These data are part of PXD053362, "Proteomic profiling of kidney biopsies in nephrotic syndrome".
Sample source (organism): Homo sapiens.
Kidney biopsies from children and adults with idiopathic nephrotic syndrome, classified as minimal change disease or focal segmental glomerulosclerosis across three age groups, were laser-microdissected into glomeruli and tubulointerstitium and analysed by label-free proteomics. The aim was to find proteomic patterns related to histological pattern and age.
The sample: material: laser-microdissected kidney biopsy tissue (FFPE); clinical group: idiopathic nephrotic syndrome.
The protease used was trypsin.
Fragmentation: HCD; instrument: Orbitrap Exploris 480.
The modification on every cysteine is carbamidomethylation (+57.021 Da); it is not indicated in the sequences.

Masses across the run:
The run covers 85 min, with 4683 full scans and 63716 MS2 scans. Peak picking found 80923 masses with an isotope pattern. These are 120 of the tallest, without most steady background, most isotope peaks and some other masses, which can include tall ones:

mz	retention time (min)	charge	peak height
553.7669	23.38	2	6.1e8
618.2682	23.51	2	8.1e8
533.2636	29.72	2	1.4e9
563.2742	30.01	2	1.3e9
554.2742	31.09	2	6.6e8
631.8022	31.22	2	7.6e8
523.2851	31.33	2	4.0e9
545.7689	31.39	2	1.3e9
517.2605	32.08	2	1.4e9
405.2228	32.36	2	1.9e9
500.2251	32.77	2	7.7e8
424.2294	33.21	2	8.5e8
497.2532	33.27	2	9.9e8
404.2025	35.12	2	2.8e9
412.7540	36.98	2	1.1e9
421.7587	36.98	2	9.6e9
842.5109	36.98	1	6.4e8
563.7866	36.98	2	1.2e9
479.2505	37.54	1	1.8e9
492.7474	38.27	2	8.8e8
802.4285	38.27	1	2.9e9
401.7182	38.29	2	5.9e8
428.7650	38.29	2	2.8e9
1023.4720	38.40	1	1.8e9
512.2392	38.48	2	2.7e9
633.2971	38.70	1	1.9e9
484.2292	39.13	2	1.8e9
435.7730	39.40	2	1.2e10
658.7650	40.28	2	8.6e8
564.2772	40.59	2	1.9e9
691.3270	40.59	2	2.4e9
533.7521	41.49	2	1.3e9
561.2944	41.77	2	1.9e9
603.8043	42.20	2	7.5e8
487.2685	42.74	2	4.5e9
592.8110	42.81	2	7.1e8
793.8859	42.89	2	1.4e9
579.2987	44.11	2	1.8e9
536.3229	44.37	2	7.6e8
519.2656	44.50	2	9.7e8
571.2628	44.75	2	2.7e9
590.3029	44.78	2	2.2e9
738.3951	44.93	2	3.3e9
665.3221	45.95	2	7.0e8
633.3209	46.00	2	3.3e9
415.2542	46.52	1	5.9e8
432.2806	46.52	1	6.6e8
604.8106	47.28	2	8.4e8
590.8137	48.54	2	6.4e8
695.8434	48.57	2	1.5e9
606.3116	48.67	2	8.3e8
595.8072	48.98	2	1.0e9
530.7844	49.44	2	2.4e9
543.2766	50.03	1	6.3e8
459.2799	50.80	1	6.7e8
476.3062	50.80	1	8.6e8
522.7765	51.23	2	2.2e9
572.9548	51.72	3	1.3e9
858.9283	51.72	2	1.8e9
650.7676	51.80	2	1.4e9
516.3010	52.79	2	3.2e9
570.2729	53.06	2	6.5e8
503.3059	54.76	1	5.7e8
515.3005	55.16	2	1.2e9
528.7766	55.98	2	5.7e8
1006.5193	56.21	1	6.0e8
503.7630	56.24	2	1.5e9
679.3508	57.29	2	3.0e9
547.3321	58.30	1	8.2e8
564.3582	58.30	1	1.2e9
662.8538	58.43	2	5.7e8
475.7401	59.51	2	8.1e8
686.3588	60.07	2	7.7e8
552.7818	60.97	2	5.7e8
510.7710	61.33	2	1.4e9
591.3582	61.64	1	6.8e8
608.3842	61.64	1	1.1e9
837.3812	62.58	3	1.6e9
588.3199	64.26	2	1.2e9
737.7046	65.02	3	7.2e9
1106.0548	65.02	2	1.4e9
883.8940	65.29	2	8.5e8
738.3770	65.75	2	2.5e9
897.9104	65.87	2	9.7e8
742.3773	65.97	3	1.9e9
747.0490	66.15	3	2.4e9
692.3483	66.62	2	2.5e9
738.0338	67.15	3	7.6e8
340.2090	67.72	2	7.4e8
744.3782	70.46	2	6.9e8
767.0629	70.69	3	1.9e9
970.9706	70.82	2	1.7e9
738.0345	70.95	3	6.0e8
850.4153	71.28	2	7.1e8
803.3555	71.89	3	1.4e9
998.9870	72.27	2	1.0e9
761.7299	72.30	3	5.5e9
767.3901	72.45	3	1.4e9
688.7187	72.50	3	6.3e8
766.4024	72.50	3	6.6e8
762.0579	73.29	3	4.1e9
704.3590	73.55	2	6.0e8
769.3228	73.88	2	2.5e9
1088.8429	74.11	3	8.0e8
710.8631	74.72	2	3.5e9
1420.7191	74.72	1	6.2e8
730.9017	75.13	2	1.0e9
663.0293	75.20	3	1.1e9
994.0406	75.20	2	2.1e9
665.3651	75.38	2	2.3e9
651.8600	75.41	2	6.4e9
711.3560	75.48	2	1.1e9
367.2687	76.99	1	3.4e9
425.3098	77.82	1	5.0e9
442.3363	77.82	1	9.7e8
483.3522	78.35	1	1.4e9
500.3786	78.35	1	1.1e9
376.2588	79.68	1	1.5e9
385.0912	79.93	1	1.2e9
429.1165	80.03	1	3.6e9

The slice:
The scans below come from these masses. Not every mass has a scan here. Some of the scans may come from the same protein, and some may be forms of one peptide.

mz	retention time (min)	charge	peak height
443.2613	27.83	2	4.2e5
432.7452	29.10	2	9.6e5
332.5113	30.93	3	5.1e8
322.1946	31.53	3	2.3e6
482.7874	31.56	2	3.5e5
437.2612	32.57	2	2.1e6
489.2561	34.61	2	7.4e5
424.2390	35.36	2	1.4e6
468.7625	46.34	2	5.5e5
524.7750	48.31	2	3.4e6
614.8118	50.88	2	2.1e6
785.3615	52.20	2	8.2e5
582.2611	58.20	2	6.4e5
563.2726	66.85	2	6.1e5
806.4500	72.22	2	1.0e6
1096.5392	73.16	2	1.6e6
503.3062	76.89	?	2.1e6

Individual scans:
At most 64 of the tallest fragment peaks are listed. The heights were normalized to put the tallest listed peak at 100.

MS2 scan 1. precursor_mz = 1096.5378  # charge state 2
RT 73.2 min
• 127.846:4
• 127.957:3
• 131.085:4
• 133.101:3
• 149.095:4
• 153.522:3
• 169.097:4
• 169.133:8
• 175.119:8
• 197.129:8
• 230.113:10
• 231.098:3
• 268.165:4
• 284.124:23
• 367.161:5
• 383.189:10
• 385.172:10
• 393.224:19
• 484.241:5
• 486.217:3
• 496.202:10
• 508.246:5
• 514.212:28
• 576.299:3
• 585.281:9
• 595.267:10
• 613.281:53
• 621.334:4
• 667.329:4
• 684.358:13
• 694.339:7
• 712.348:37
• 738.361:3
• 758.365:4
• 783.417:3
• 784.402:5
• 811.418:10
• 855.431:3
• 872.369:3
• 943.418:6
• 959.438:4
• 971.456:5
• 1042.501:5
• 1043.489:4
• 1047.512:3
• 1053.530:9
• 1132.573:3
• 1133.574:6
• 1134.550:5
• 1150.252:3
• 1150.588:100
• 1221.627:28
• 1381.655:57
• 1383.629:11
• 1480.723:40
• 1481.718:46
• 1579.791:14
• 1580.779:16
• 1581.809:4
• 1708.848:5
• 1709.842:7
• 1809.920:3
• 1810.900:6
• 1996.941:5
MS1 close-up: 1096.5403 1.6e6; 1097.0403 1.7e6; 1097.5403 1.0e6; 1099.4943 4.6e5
Possible peptides:
1. VPADTEVVCAPPTAYIDFAR | 0.99
Source protein: Triosephosphate isomerase (TPI1, P60174)
Ions assigned: {"int. PA": 169.097, "a2": 169.133, "y1": 175.119, "b2": 197.129, "int. TE": 231.098, "b3": 268.165, "int. PAD": 284.124, "b4": 383.189, "int. PADT": 385.172, "y3": 393.224, "b5": 484.241, "y4": 508.246, "int. PADTE": 514.212, "b6-H2O": 595.267, "b6": 613.281, "y5": 621.334, "a7": 684.358, "b7-H2O": 694.339, "b7": 712.348, "y6": 784.402, "b8": 811.418, "y7": 855.431, "b9": 971.456, "b10": 1042.501, "y9": 1053.530, "y10-H2O": 1132.573, "y10-NH3": 1133.574, "y10": 1150.588, "y11": 1221.627, "y12": 1381.655, "y13": 1480.723, "y13 13C": 1481.718, "y14": 1579.791, "y15": 1708.848, "y15 13C": 1709.842}

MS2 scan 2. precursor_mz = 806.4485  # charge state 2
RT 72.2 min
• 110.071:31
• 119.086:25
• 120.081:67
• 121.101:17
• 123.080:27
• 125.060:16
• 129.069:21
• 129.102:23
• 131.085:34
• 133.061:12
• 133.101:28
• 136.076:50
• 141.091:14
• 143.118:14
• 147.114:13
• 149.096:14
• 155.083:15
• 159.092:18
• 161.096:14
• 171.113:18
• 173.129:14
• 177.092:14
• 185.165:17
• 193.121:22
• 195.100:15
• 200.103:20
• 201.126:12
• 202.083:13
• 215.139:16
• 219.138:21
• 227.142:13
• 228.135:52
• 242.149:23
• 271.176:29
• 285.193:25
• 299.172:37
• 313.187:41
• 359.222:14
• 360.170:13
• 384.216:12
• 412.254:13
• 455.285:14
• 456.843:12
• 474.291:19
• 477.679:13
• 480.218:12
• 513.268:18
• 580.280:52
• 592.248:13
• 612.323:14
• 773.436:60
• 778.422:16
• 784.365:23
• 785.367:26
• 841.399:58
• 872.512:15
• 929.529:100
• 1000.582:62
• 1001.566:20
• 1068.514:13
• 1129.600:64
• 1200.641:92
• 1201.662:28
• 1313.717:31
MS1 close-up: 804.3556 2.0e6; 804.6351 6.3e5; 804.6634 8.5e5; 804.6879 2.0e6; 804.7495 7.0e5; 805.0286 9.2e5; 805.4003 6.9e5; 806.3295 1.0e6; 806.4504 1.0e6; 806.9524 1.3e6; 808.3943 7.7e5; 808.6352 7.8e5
Possible peptides:
1. VAGALAEAGVGLEE[+14.0157]IAK | 0.80
2. something else | 0.20
Source protein: Triokinase/FMN cyclase (TKFC, Q3LXA3), if the peptide is right
Ions assigned: {"y1-H2O": 129.102, "a2": 143.118, "y1": 147.114, "b2": 171.113, "int. AGA": 200.103, "y2-NH3": 201.126, "b3": 228.135, "int. GAL": 242.149, "a4": 271.176, "b4": 299.172, "int. AGAL": 313.187, "b5": 412.254, "y4": 474.291, "b7": 612.323, "y7": 773.436, "y8": 872.512, "y9": 929.529, "y10": 1000.582, "y11": 1129.600, "y12": 1200.641, "y13": 1313.717}

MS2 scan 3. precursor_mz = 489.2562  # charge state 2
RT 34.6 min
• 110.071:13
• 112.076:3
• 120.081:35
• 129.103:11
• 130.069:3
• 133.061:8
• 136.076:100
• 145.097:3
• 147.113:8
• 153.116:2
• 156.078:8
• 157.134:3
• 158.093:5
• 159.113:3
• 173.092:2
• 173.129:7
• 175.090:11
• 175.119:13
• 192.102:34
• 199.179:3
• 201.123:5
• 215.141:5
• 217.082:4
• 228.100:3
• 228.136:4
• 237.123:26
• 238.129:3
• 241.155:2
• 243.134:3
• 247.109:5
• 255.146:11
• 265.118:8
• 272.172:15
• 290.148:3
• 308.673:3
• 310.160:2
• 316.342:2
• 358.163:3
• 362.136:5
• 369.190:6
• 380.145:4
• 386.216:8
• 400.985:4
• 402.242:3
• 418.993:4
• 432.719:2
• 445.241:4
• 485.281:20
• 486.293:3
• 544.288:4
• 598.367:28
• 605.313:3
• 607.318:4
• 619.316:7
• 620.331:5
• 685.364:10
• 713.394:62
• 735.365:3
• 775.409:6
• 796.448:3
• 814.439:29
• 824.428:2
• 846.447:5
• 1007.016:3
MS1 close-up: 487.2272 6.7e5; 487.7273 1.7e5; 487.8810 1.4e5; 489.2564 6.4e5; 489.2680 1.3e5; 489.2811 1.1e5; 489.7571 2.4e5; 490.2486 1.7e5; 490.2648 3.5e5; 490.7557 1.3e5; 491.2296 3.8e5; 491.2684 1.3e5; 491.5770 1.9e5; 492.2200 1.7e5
Possible peptides:
1. YTDLVNPR | 0.99
Source protein: Nidogen-2 (NID2, Q14112)
Ions assigned: {"immonium Y": 136.076, "y1-NH3": 158.093, "y1": 175.119, "int. TD": 217.082, "a2": 237.123, "a2 13C": 238.129, "b2-H2O": 247.109, "y2-NH3": 255.146, "b2": 265.118, "y2": 272.172, "b3-H2O": 362.136, "y3-NH3": 369.190, "b3": 380.145, "y3": 386.216, "y4": 485.281, "y5": 598.367, "y6": 713.394, "y7": 814.439}

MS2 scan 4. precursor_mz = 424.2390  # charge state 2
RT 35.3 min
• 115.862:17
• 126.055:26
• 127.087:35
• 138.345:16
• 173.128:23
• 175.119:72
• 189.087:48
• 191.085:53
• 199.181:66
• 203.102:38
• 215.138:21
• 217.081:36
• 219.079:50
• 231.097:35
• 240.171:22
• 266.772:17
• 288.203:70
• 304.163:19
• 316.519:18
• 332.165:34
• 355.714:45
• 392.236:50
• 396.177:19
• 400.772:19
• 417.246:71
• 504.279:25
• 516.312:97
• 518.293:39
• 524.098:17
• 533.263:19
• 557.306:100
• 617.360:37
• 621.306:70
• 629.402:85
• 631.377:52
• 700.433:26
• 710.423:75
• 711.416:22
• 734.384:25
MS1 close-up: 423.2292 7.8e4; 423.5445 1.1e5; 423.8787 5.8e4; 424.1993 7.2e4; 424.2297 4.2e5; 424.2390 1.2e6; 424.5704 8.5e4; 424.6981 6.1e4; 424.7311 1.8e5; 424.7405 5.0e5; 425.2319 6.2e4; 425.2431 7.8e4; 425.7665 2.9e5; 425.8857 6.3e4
Possible peptides:
1. M[+15.9949]ALVLER | 0.99
Source protein: Triokinase/FMN cyclase (TKFC, Q3LXA3)
Ions assigned: {"y1": 175.119, "a2": 191.085, "b2": 219.079, "y2": 304.163, "b3": 332.165, "y3": 417.246, "y4": 516.312, "y5": 629.402, "y6": 700.433}

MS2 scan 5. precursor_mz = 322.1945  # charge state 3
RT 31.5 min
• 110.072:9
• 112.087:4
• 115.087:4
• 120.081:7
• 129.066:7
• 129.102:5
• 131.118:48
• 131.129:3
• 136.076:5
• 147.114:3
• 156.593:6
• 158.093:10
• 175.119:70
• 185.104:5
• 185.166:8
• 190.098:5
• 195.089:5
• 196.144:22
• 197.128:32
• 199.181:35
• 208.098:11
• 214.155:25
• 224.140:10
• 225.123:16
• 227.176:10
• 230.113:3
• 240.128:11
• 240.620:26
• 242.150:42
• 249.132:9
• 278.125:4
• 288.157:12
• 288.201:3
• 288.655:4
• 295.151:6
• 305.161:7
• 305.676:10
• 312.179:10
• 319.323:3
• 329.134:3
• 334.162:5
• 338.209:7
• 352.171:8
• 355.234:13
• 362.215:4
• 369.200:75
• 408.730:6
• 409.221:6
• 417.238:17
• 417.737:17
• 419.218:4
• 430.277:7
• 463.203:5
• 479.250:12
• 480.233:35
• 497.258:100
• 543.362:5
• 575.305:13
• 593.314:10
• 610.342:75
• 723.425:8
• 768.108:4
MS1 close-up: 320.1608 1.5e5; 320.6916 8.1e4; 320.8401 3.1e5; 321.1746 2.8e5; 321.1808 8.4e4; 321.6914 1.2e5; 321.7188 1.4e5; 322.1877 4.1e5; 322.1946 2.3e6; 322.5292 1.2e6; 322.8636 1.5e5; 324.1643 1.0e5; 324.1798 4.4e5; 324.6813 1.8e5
Possible peptides:
1. LQLLQGHR | 0.99
Source protein: Triokinase/FMN cyclase (TKFC, Q3LXA3)
Ions assigned: {"immonium H": 110.072, "immonium R-NH3": 112.087, "y2^2": 156.593, "y1-NH3": 158.093, "y1": 175.119, "y3^2": 185.104, "int. GH": 195.089, "int. LL-CO": 199.181, "a2": 214.155, "b2-H2O": 224.140, "b2-NH3": 225.123, "int. LL": 227.176, "y4-NH3^2": 240.620, "b2": 242.150, "y4^2": 249.132, "y2-NH3": 295.151, "y5^2": 305.676, "y2": 312.179, "b3-NH3": 338.209, "y3-NH3": 352.171, "b3": 355.234, "y6^2": 362.215, "y3": 369.200, "y7-NH3^2": 417.737, "y4-H2O": 479.250, "y4-NH3": 480.233, "y4": 497.258, "y5-NH3": 593.314, "y5": 610.342, "y6": 723.425}

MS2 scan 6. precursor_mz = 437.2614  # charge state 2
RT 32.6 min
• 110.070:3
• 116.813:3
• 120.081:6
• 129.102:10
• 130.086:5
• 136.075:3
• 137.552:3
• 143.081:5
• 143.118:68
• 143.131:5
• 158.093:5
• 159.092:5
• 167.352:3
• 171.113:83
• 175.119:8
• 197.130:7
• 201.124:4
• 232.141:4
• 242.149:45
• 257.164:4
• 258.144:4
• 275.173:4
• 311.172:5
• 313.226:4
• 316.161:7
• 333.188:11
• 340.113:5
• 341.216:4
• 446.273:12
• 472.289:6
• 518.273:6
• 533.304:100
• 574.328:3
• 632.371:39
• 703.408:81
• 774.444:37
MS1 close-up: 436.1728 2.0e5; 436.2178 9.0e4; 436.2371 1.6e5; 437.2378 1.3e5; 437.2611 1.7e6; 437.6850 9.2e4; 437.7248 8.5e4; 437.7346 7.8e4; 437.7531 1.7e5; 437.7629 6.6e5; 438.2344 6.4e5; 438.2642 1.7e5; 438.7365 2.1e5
Possible peptides:
1. VAAVSITGR | 0.99
Source protein: Triokinase/FMN cyclase (TKFC, Q3LXA3)
Ions assigned: {"int. AA": 143.081, "a2": 143.118, "y1-NH3": 158.093, "b2": 171.113, "y1": 175.119, "int. SI": 201.124, "y2": 232.141, "b3": 242.149, "int. AVS": 258.144, "y3-NH3": 316.161, "y3": 333.188, "b4": 341.216, "y4": 446.273, "y5": 533.304, "y6": 632.371, "y7": 703.408, "y8": 774.444}

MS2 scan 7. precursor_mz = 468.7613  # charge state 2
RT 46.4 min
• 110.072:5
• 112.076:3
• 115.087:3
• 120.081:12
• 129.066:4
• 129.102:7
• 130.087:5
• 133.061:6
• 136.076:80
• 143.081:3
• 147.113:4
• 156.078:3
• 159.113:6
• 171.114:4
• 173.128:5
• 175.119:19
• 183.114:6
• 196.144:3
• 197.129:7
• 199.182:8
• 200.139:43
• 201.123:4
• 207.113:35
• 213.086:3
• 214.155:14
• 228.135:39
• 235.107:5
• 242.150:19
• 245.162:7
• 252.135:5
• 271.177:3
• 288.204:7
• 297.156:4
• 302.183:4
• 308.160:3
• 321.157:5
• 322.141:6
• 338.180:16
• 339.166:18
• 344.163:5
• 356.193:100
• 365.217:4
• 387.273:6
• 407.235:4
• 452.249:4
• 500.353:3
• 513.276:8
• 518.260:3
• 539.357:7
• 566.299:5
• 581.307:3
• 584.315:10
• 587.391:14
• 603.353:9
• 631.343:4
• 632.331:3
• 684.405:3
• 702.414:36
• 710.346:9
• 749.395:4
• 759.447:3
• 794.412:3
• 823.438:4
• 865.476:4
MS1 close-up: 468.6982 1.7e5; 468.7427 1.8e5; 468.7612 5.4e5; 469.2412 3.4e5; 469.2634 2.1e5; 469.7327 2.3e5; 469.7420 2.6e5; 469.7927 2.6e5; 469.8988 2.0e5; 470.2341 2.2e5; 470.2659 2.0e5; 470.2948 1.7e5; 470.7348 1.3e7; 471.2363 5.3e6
Possible peptides:
1. AYDSLVIR | 0.99
Source protein: Cubilin (CUBN, O60494)
Ions assigned: {"immonium Y": 136.076, "y1": 175.119, "a2": 207.113, "b2": 235.107, "y2-NH3": 271.177, "y2": 288.204, "a3": 322.141, "y3": 387.273, "y4": 500.353, "y5": 587.391, "y6-H2O": 684.405, "y6": 702.414, "y7": 865.476}

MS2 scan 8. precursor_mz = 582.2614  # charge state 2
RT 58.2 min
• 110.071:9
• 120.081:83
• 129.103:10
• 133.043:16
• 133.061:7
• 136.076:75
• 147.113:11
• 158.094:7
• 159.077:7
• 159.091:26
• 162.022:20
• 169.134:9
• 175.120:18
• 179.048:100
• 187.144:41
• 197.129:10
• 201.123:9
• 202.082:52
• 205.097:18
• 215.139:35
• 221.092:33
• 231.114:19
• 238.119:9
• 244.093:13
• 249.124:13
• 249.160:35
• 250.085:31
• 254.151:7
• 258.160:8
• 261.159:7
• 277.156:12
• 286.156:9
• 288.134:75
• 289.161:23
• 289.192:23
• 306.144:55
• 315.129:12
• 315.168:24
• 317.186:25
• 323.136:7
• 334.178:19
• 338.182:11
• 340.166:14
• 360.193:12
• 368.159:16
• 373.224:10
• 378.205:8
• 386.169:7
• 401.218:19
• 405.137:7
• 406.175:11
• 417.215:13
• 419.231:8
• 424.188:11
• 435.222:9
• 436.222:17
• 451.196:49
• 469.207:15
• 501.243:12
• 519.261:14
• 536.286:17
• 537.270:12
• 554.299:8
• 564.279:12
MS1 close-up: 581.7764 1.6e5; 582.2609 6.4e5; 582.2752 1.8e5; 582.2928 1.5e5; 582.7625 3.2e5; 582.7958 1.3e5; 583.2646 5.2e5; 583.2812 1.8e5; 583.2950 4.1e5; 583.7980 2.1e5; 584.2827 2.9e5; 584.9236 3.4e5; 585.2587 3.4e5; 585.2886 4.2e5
Possible peptides:
1. SNIWVAGDAAC | 0.99
Source protein: Apoptosis-inducing factor 1, mitochondrial (AIFM1, O95831)
Ions assigned: {"immonium C(cam)": 133.043, "immonium W": 159.091, "y1": 179.048, "b2": 202.082, "y2": 250.085, "b3": 315.168, "b4": 501.243}

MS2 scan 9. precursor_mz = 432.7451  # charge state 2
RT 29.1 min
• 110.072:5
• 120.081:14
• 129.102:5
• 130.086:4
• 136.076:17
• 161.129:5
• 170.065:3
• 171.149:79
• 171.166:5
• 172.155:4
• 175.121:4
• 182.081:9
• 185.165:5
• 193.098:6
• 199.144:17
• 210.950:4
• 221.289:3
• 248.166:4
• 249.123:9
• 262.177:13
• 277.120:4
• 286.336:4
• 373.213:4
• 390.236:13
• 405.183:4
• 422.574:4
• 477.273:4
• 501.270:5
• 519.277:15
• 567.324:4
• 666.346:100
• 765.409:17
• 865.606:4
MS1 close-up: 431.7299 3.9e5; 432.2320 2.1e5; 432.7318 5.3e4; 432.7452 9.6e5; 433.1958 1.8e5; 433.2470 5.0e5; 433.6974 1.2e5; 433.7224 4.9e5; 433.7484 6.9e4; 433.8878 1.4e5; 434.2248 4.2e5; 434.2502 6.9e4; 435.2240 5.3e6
Possible peptides: none found

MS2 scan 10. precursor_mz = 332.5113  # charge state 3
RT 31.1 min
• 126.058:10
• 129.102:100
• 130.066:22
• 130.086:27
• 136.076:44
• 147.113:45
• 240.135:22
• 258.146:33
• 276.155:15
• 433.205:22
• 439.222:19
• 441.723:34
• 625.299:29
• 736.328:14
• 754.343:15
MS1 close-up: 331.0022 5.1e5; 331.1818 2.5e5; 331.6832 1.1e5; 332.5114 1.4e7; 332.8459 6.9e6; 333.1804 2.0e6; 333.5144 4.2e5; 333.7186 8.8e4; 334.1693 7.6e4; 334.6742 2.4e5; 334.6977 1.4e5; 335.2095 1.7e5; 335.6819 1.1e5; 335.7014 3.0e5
Possible peptides: unidentified

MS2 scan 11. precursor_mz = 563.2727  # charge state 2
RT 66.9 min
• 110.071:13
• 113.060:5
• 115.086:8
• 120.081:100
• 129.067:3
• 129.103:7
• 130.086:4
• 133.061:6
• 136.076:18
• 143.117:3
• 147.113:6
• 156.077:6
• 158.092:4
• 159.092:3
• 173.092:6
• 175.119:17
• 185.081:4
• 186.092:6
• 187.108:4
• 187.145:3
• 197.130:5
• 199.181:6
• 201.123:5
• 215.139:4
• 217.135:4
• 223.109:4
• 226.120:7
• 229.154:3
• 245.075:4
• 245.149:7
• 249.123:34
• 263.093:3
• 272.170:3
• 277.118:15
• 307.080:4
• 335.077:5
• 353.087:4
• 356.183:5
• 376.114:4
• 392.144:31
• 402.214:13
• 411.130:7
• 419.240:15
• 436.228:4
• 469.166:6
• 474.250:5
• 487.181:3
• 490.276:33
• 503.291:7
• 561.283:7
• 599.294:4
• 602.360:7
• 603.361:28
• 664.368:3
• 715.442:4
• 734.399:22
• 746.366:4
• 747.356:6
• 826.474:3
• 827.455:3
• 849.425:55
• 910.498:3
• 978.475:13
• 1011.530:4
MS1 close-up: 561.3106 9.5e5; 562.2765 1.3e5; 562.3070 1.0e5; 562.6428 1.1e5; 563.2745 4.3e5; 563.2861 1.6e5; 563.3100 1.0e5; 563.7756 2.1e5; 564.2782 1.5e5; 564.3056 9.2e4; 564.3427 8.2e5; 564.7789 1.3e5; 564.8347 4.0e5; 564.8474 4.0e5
Possible peptides:
1. FEDMIAPFR | 0.99
Source protein: Solute carrier family 12 member 3 (SLC12A3, P55017)
Ions assigned: {"immonium F": 120.081, "y1-NH3": 158.092, "y1": 175.119, "int. ED": 245.075, "a2": 249.123, "b2": 277.118, "int. EDM": 376.114, "b3": 392.144, "y3-NH3": 402.214, "y3": 419.240, "y4": 490.276, "y5": 603.361, "y6": 734.399, "y7": 849.425, "y8": 978.475}
Further peaks fit a co-eluting peptide: HNIAYFPQIVSVAAR, 3+, precursor 562.64. Ions: b4 436.228, y5 503.291, b5 599.294, y6 602.360, y7 715.442, b6 746.366

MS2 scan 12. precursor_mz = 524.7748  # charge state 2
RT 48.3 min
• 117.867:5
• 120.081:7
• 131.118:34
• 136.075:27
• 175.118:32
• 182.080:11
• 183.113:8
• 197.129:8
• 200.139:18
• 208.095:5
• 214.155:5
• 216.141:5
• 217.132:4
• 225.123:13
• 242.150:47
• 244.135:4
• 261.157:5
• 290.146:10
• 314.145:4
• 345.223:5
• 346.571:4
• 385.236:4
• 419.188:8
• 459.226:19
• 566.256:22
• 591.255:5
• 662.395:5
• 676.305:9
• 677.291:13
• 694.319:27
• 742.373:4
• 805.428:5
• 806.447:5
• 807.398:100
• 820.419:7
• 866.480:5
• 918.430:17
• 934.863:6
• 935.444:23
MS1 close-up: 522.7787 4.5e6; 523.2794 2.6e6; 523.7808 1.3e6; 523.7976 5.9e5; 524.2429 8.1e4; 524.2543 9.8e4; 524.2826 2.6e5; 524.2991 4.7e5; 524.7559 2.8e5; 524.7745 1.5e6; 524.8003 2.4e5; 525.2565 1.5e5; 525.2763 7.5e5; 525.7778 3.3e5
Possible peptides:
1. IQLQFEDR | 0.99
Source protein: Cubilin (CUBN, O60494)
Ions assigned: {"immonium F": 120.081, "y1": 175.118, "a2": 214.155, "b2-NH3": 225.123, "b2": 242.150, "y2": 290.146, "y3": 419.188, "y7-H2O^2": 459.226, "y4": 566.256, "y5-H2O": 676.305, "y5-NH3": 677.291, "y5": 694.319, "b6-NH3": 742.373, "y6": 807.398, "y7-NH3": 918.430}

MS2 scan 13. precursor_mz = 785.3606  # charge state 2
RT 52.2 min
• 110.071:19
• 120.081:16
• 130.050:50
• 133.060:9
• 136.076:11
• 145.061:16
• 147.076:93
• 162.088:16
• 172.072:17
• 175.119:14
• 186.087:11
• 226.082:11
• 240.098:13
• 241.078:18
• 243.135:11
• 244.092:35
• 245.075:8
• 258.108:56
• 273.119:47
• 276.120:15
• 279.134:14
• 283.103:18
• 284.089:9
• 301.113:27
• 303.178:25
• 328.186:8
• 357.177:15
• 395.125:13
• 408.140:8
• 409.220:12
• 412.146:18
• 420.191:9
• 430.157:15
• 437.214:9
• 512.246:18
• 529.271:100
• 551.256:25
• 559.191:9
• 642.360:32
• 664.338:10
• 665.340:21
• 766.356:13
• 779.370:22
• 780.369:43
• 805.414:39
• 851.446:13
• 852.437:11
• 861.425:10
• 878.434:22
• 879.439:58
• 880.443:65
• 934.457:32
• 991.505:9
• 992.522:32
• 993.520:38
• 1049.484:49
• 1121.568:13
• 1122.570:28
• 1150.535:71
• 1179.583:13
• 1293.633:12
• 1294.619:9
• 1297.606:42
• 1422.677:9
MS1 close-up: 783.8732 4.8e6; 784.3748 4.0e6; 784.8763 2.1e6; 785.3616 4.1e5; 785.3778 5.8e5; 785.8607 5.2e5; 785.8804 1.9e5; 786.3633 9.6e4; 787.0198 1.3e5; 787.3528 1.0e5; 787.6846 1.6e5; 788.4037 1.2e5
Possible peptides:
1. SGQFTDEYLPEQR | 0.99
Source protein: Nidogen-2 (NID2, Q14112)
Ions assigned: {"immonium F": 120.081, "immonium Y": 136.076, "b2": 145.061, "y1": 175.119, "b3": 273.119, "y2": 303.178, "int. DEY": 408.140, "b4": 420.191, "y4-NH3": 512.246, "y4": 529.271, "y5": 642.360, "y6": 805.414, "y7": 934.457, "y8": 1049.484, "y9": 1150.535, "y10": 1297.606}

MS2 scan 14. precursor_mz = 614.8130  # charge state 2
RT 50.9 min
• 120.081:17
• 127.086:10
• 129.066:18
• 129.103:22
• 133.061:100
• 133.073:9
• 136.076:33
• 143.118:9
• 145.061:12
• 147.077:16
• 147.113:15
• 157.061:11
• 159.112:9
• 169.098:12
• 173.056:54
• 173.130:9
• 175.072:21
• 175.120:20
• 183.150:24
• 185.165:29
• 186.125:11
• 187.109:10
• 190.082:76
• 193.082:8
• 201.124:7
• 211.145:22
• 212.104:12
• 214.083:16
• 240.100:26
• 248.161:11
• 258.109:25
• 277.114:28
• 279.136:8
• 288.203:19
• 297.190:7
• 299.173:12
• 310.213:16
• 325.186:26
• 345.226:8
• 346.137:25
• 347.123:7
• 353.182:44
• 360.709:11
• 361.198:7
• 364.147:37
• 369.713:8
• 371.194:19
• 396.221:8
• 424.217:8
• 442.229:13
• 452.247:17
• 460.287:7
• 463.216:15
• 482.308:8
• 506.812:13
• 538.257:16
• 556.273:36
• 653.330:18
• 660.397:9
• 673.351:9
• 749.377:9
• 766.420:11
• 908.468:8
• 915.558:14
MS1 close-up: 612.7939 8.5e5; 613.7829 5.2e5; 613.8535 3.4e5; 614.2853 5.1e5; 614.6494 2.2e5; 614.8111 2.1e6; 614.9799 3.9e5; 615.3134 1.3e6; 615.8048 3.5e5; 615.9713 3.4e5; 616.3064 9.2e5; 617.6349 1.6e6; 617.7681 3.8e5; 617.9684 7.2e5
Possible peptides:
1. EQLANPIVSSGN | 0.99
Source protein: Cubilin (CUBN, O60494)
Ions assigned: {"y1": 133.061, "int. SG": 145.061, "int. SS-CO": 147.077, "int. SS-H2O": 157.061, "int. VS-CO": 159.112, "int. VS-H2O": 169.098, "y2-NH3": 173.056, "int. SS": 175.072, "int. PI-CO": 183.150, "int. VS": 187.109, "y2": 190.082, "int. PI": 211.145, "int. NP": 212.104, "b2-H2O": 240.100, "b2": 258.109, "y3": 277.114, "int. LAN": 299.173, "int. PIV": 310.213, "int. NPI": 325.186, "y4-H2O": 346.137, "y4-NH3": 347.123, "b3-H2O": 353.182, "y4": 364.147, "b3": 371.194, "b4-H2O": 424.217, "b4": 442.229, "y5": 463.216, "b5-H2O": 538.257, "b5": 556.273, "b6": 653.330, "y7": 673.351, "b7-NH3": 749.377}

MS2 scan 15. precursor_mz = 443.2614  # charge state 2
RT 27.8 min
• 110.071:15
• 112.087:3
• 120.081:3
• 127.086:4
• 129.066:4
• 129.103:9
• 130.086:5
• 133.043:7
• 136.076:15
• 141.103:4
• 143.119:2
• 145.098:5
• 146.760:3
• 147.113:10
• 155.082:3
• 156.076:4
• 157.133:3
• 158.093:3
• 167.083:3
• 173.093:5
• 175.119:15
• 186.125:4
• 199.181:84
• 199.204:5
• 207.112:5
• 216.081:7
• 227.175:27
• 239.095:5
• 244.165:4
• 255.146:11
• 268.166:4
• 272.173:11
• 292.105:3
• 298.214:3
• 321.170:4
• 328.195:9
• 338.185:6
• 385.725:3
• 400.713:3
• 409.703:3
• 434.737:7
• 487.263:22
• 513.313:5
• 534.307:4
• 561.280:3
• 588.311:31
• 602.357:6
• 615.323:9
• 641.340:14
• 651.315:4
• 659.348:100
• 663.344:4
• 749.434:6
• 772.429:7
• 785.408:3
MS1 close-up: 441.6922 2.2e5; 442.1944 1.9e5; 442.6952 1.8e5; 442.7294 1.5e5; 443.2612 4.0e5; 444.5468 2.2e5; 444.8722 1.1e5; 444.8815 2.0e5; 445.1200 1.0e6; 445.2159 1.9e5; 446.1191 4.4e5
Possible peptides:
1. LIATGGTPR | 0.99
Source protein: Apoptosis-inducing factor 1, mitochondrial (AIFM1, O95831)
Ions assigned: {"immonium R-NH3": 112.087, "int. AT-CO": 145.098, "int. AT-H2O": 155.082, "y1-NH3": 158.093, "int. AT": 173.093, "y1": 175.119, "a2": 199.181, "y4-NH3^2": 207.112, "b2": 227.175, "y2-NH3": 255.146, "y2": 272.173, "b3": 298.214, "y7-H2O^2": 321.170, "y5": 487.263, "y6": 588.311, "y7-H2O": 641.340, "y7": 659.348, "y8": 772.429}

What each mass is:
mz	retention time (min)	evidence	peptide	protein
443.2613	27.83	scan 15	LIATGGTPR	AIFM1
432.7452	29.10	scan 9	no label	-
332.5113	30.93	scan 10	no label	-
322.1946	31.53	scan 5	LQLLQGHR	TKFC
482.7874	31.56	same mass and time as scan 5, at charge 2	LQLLQGHR	TKFC
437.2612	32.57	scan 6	VAAVSITGR	TKFC
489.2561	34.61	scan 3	YTDLVNPR	NID2
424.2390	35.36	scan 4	M[+15.9949]ALVLER	TKFC
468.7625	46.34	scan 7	AYDSLVIR	CUBN
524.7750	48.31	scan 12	IQLQFEDR	CUBN
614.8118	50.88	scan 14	EQLANPIVSSGN	CUBN
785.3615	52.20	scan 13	SGQFTDEYLPEQR	NID2
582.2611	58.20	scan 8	SNIWVAGDAAC	AIFM1
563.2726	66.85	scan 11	FEDMIAPFR	SLC12A3
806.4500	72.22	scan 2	VAGALAEAGVGLEE[+14.0157]IAK (uncertain)	TKFC, if the peptide is right
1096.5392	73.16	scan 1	VPADTEVVCAPPTAYIDFAR	TPI1
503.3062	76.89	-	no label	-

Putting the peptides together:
- Scans 3 and 13: 2 peptides of Nidogen-2 (NID2, Q14112). These scans cover residues 1225-1232 and 1345-1357 of its 1375 residues.
- Scans 4, 5 and 6: 3 peptides of Triokinase/FMN cyclase (TKFC, Q3LXA3). These scans cover residues 28-35, 339-347 and 374-380 of its 575 residues. Scan 2 may belong here too.
- Scans 7, 12 and 14: 3 peptides of Cubilin (CUBN, O60494). These scans cover residues 1584-1595, 2033-2040 and 2259-2266 of its 3623 residues.
- Scans 8 and 15: 2 peptides of Apoptosis-inducing factor 1, mitochondrial (AIFM1, O95831). These scans cover residues 257-265 and 431-441 of its 613 residues.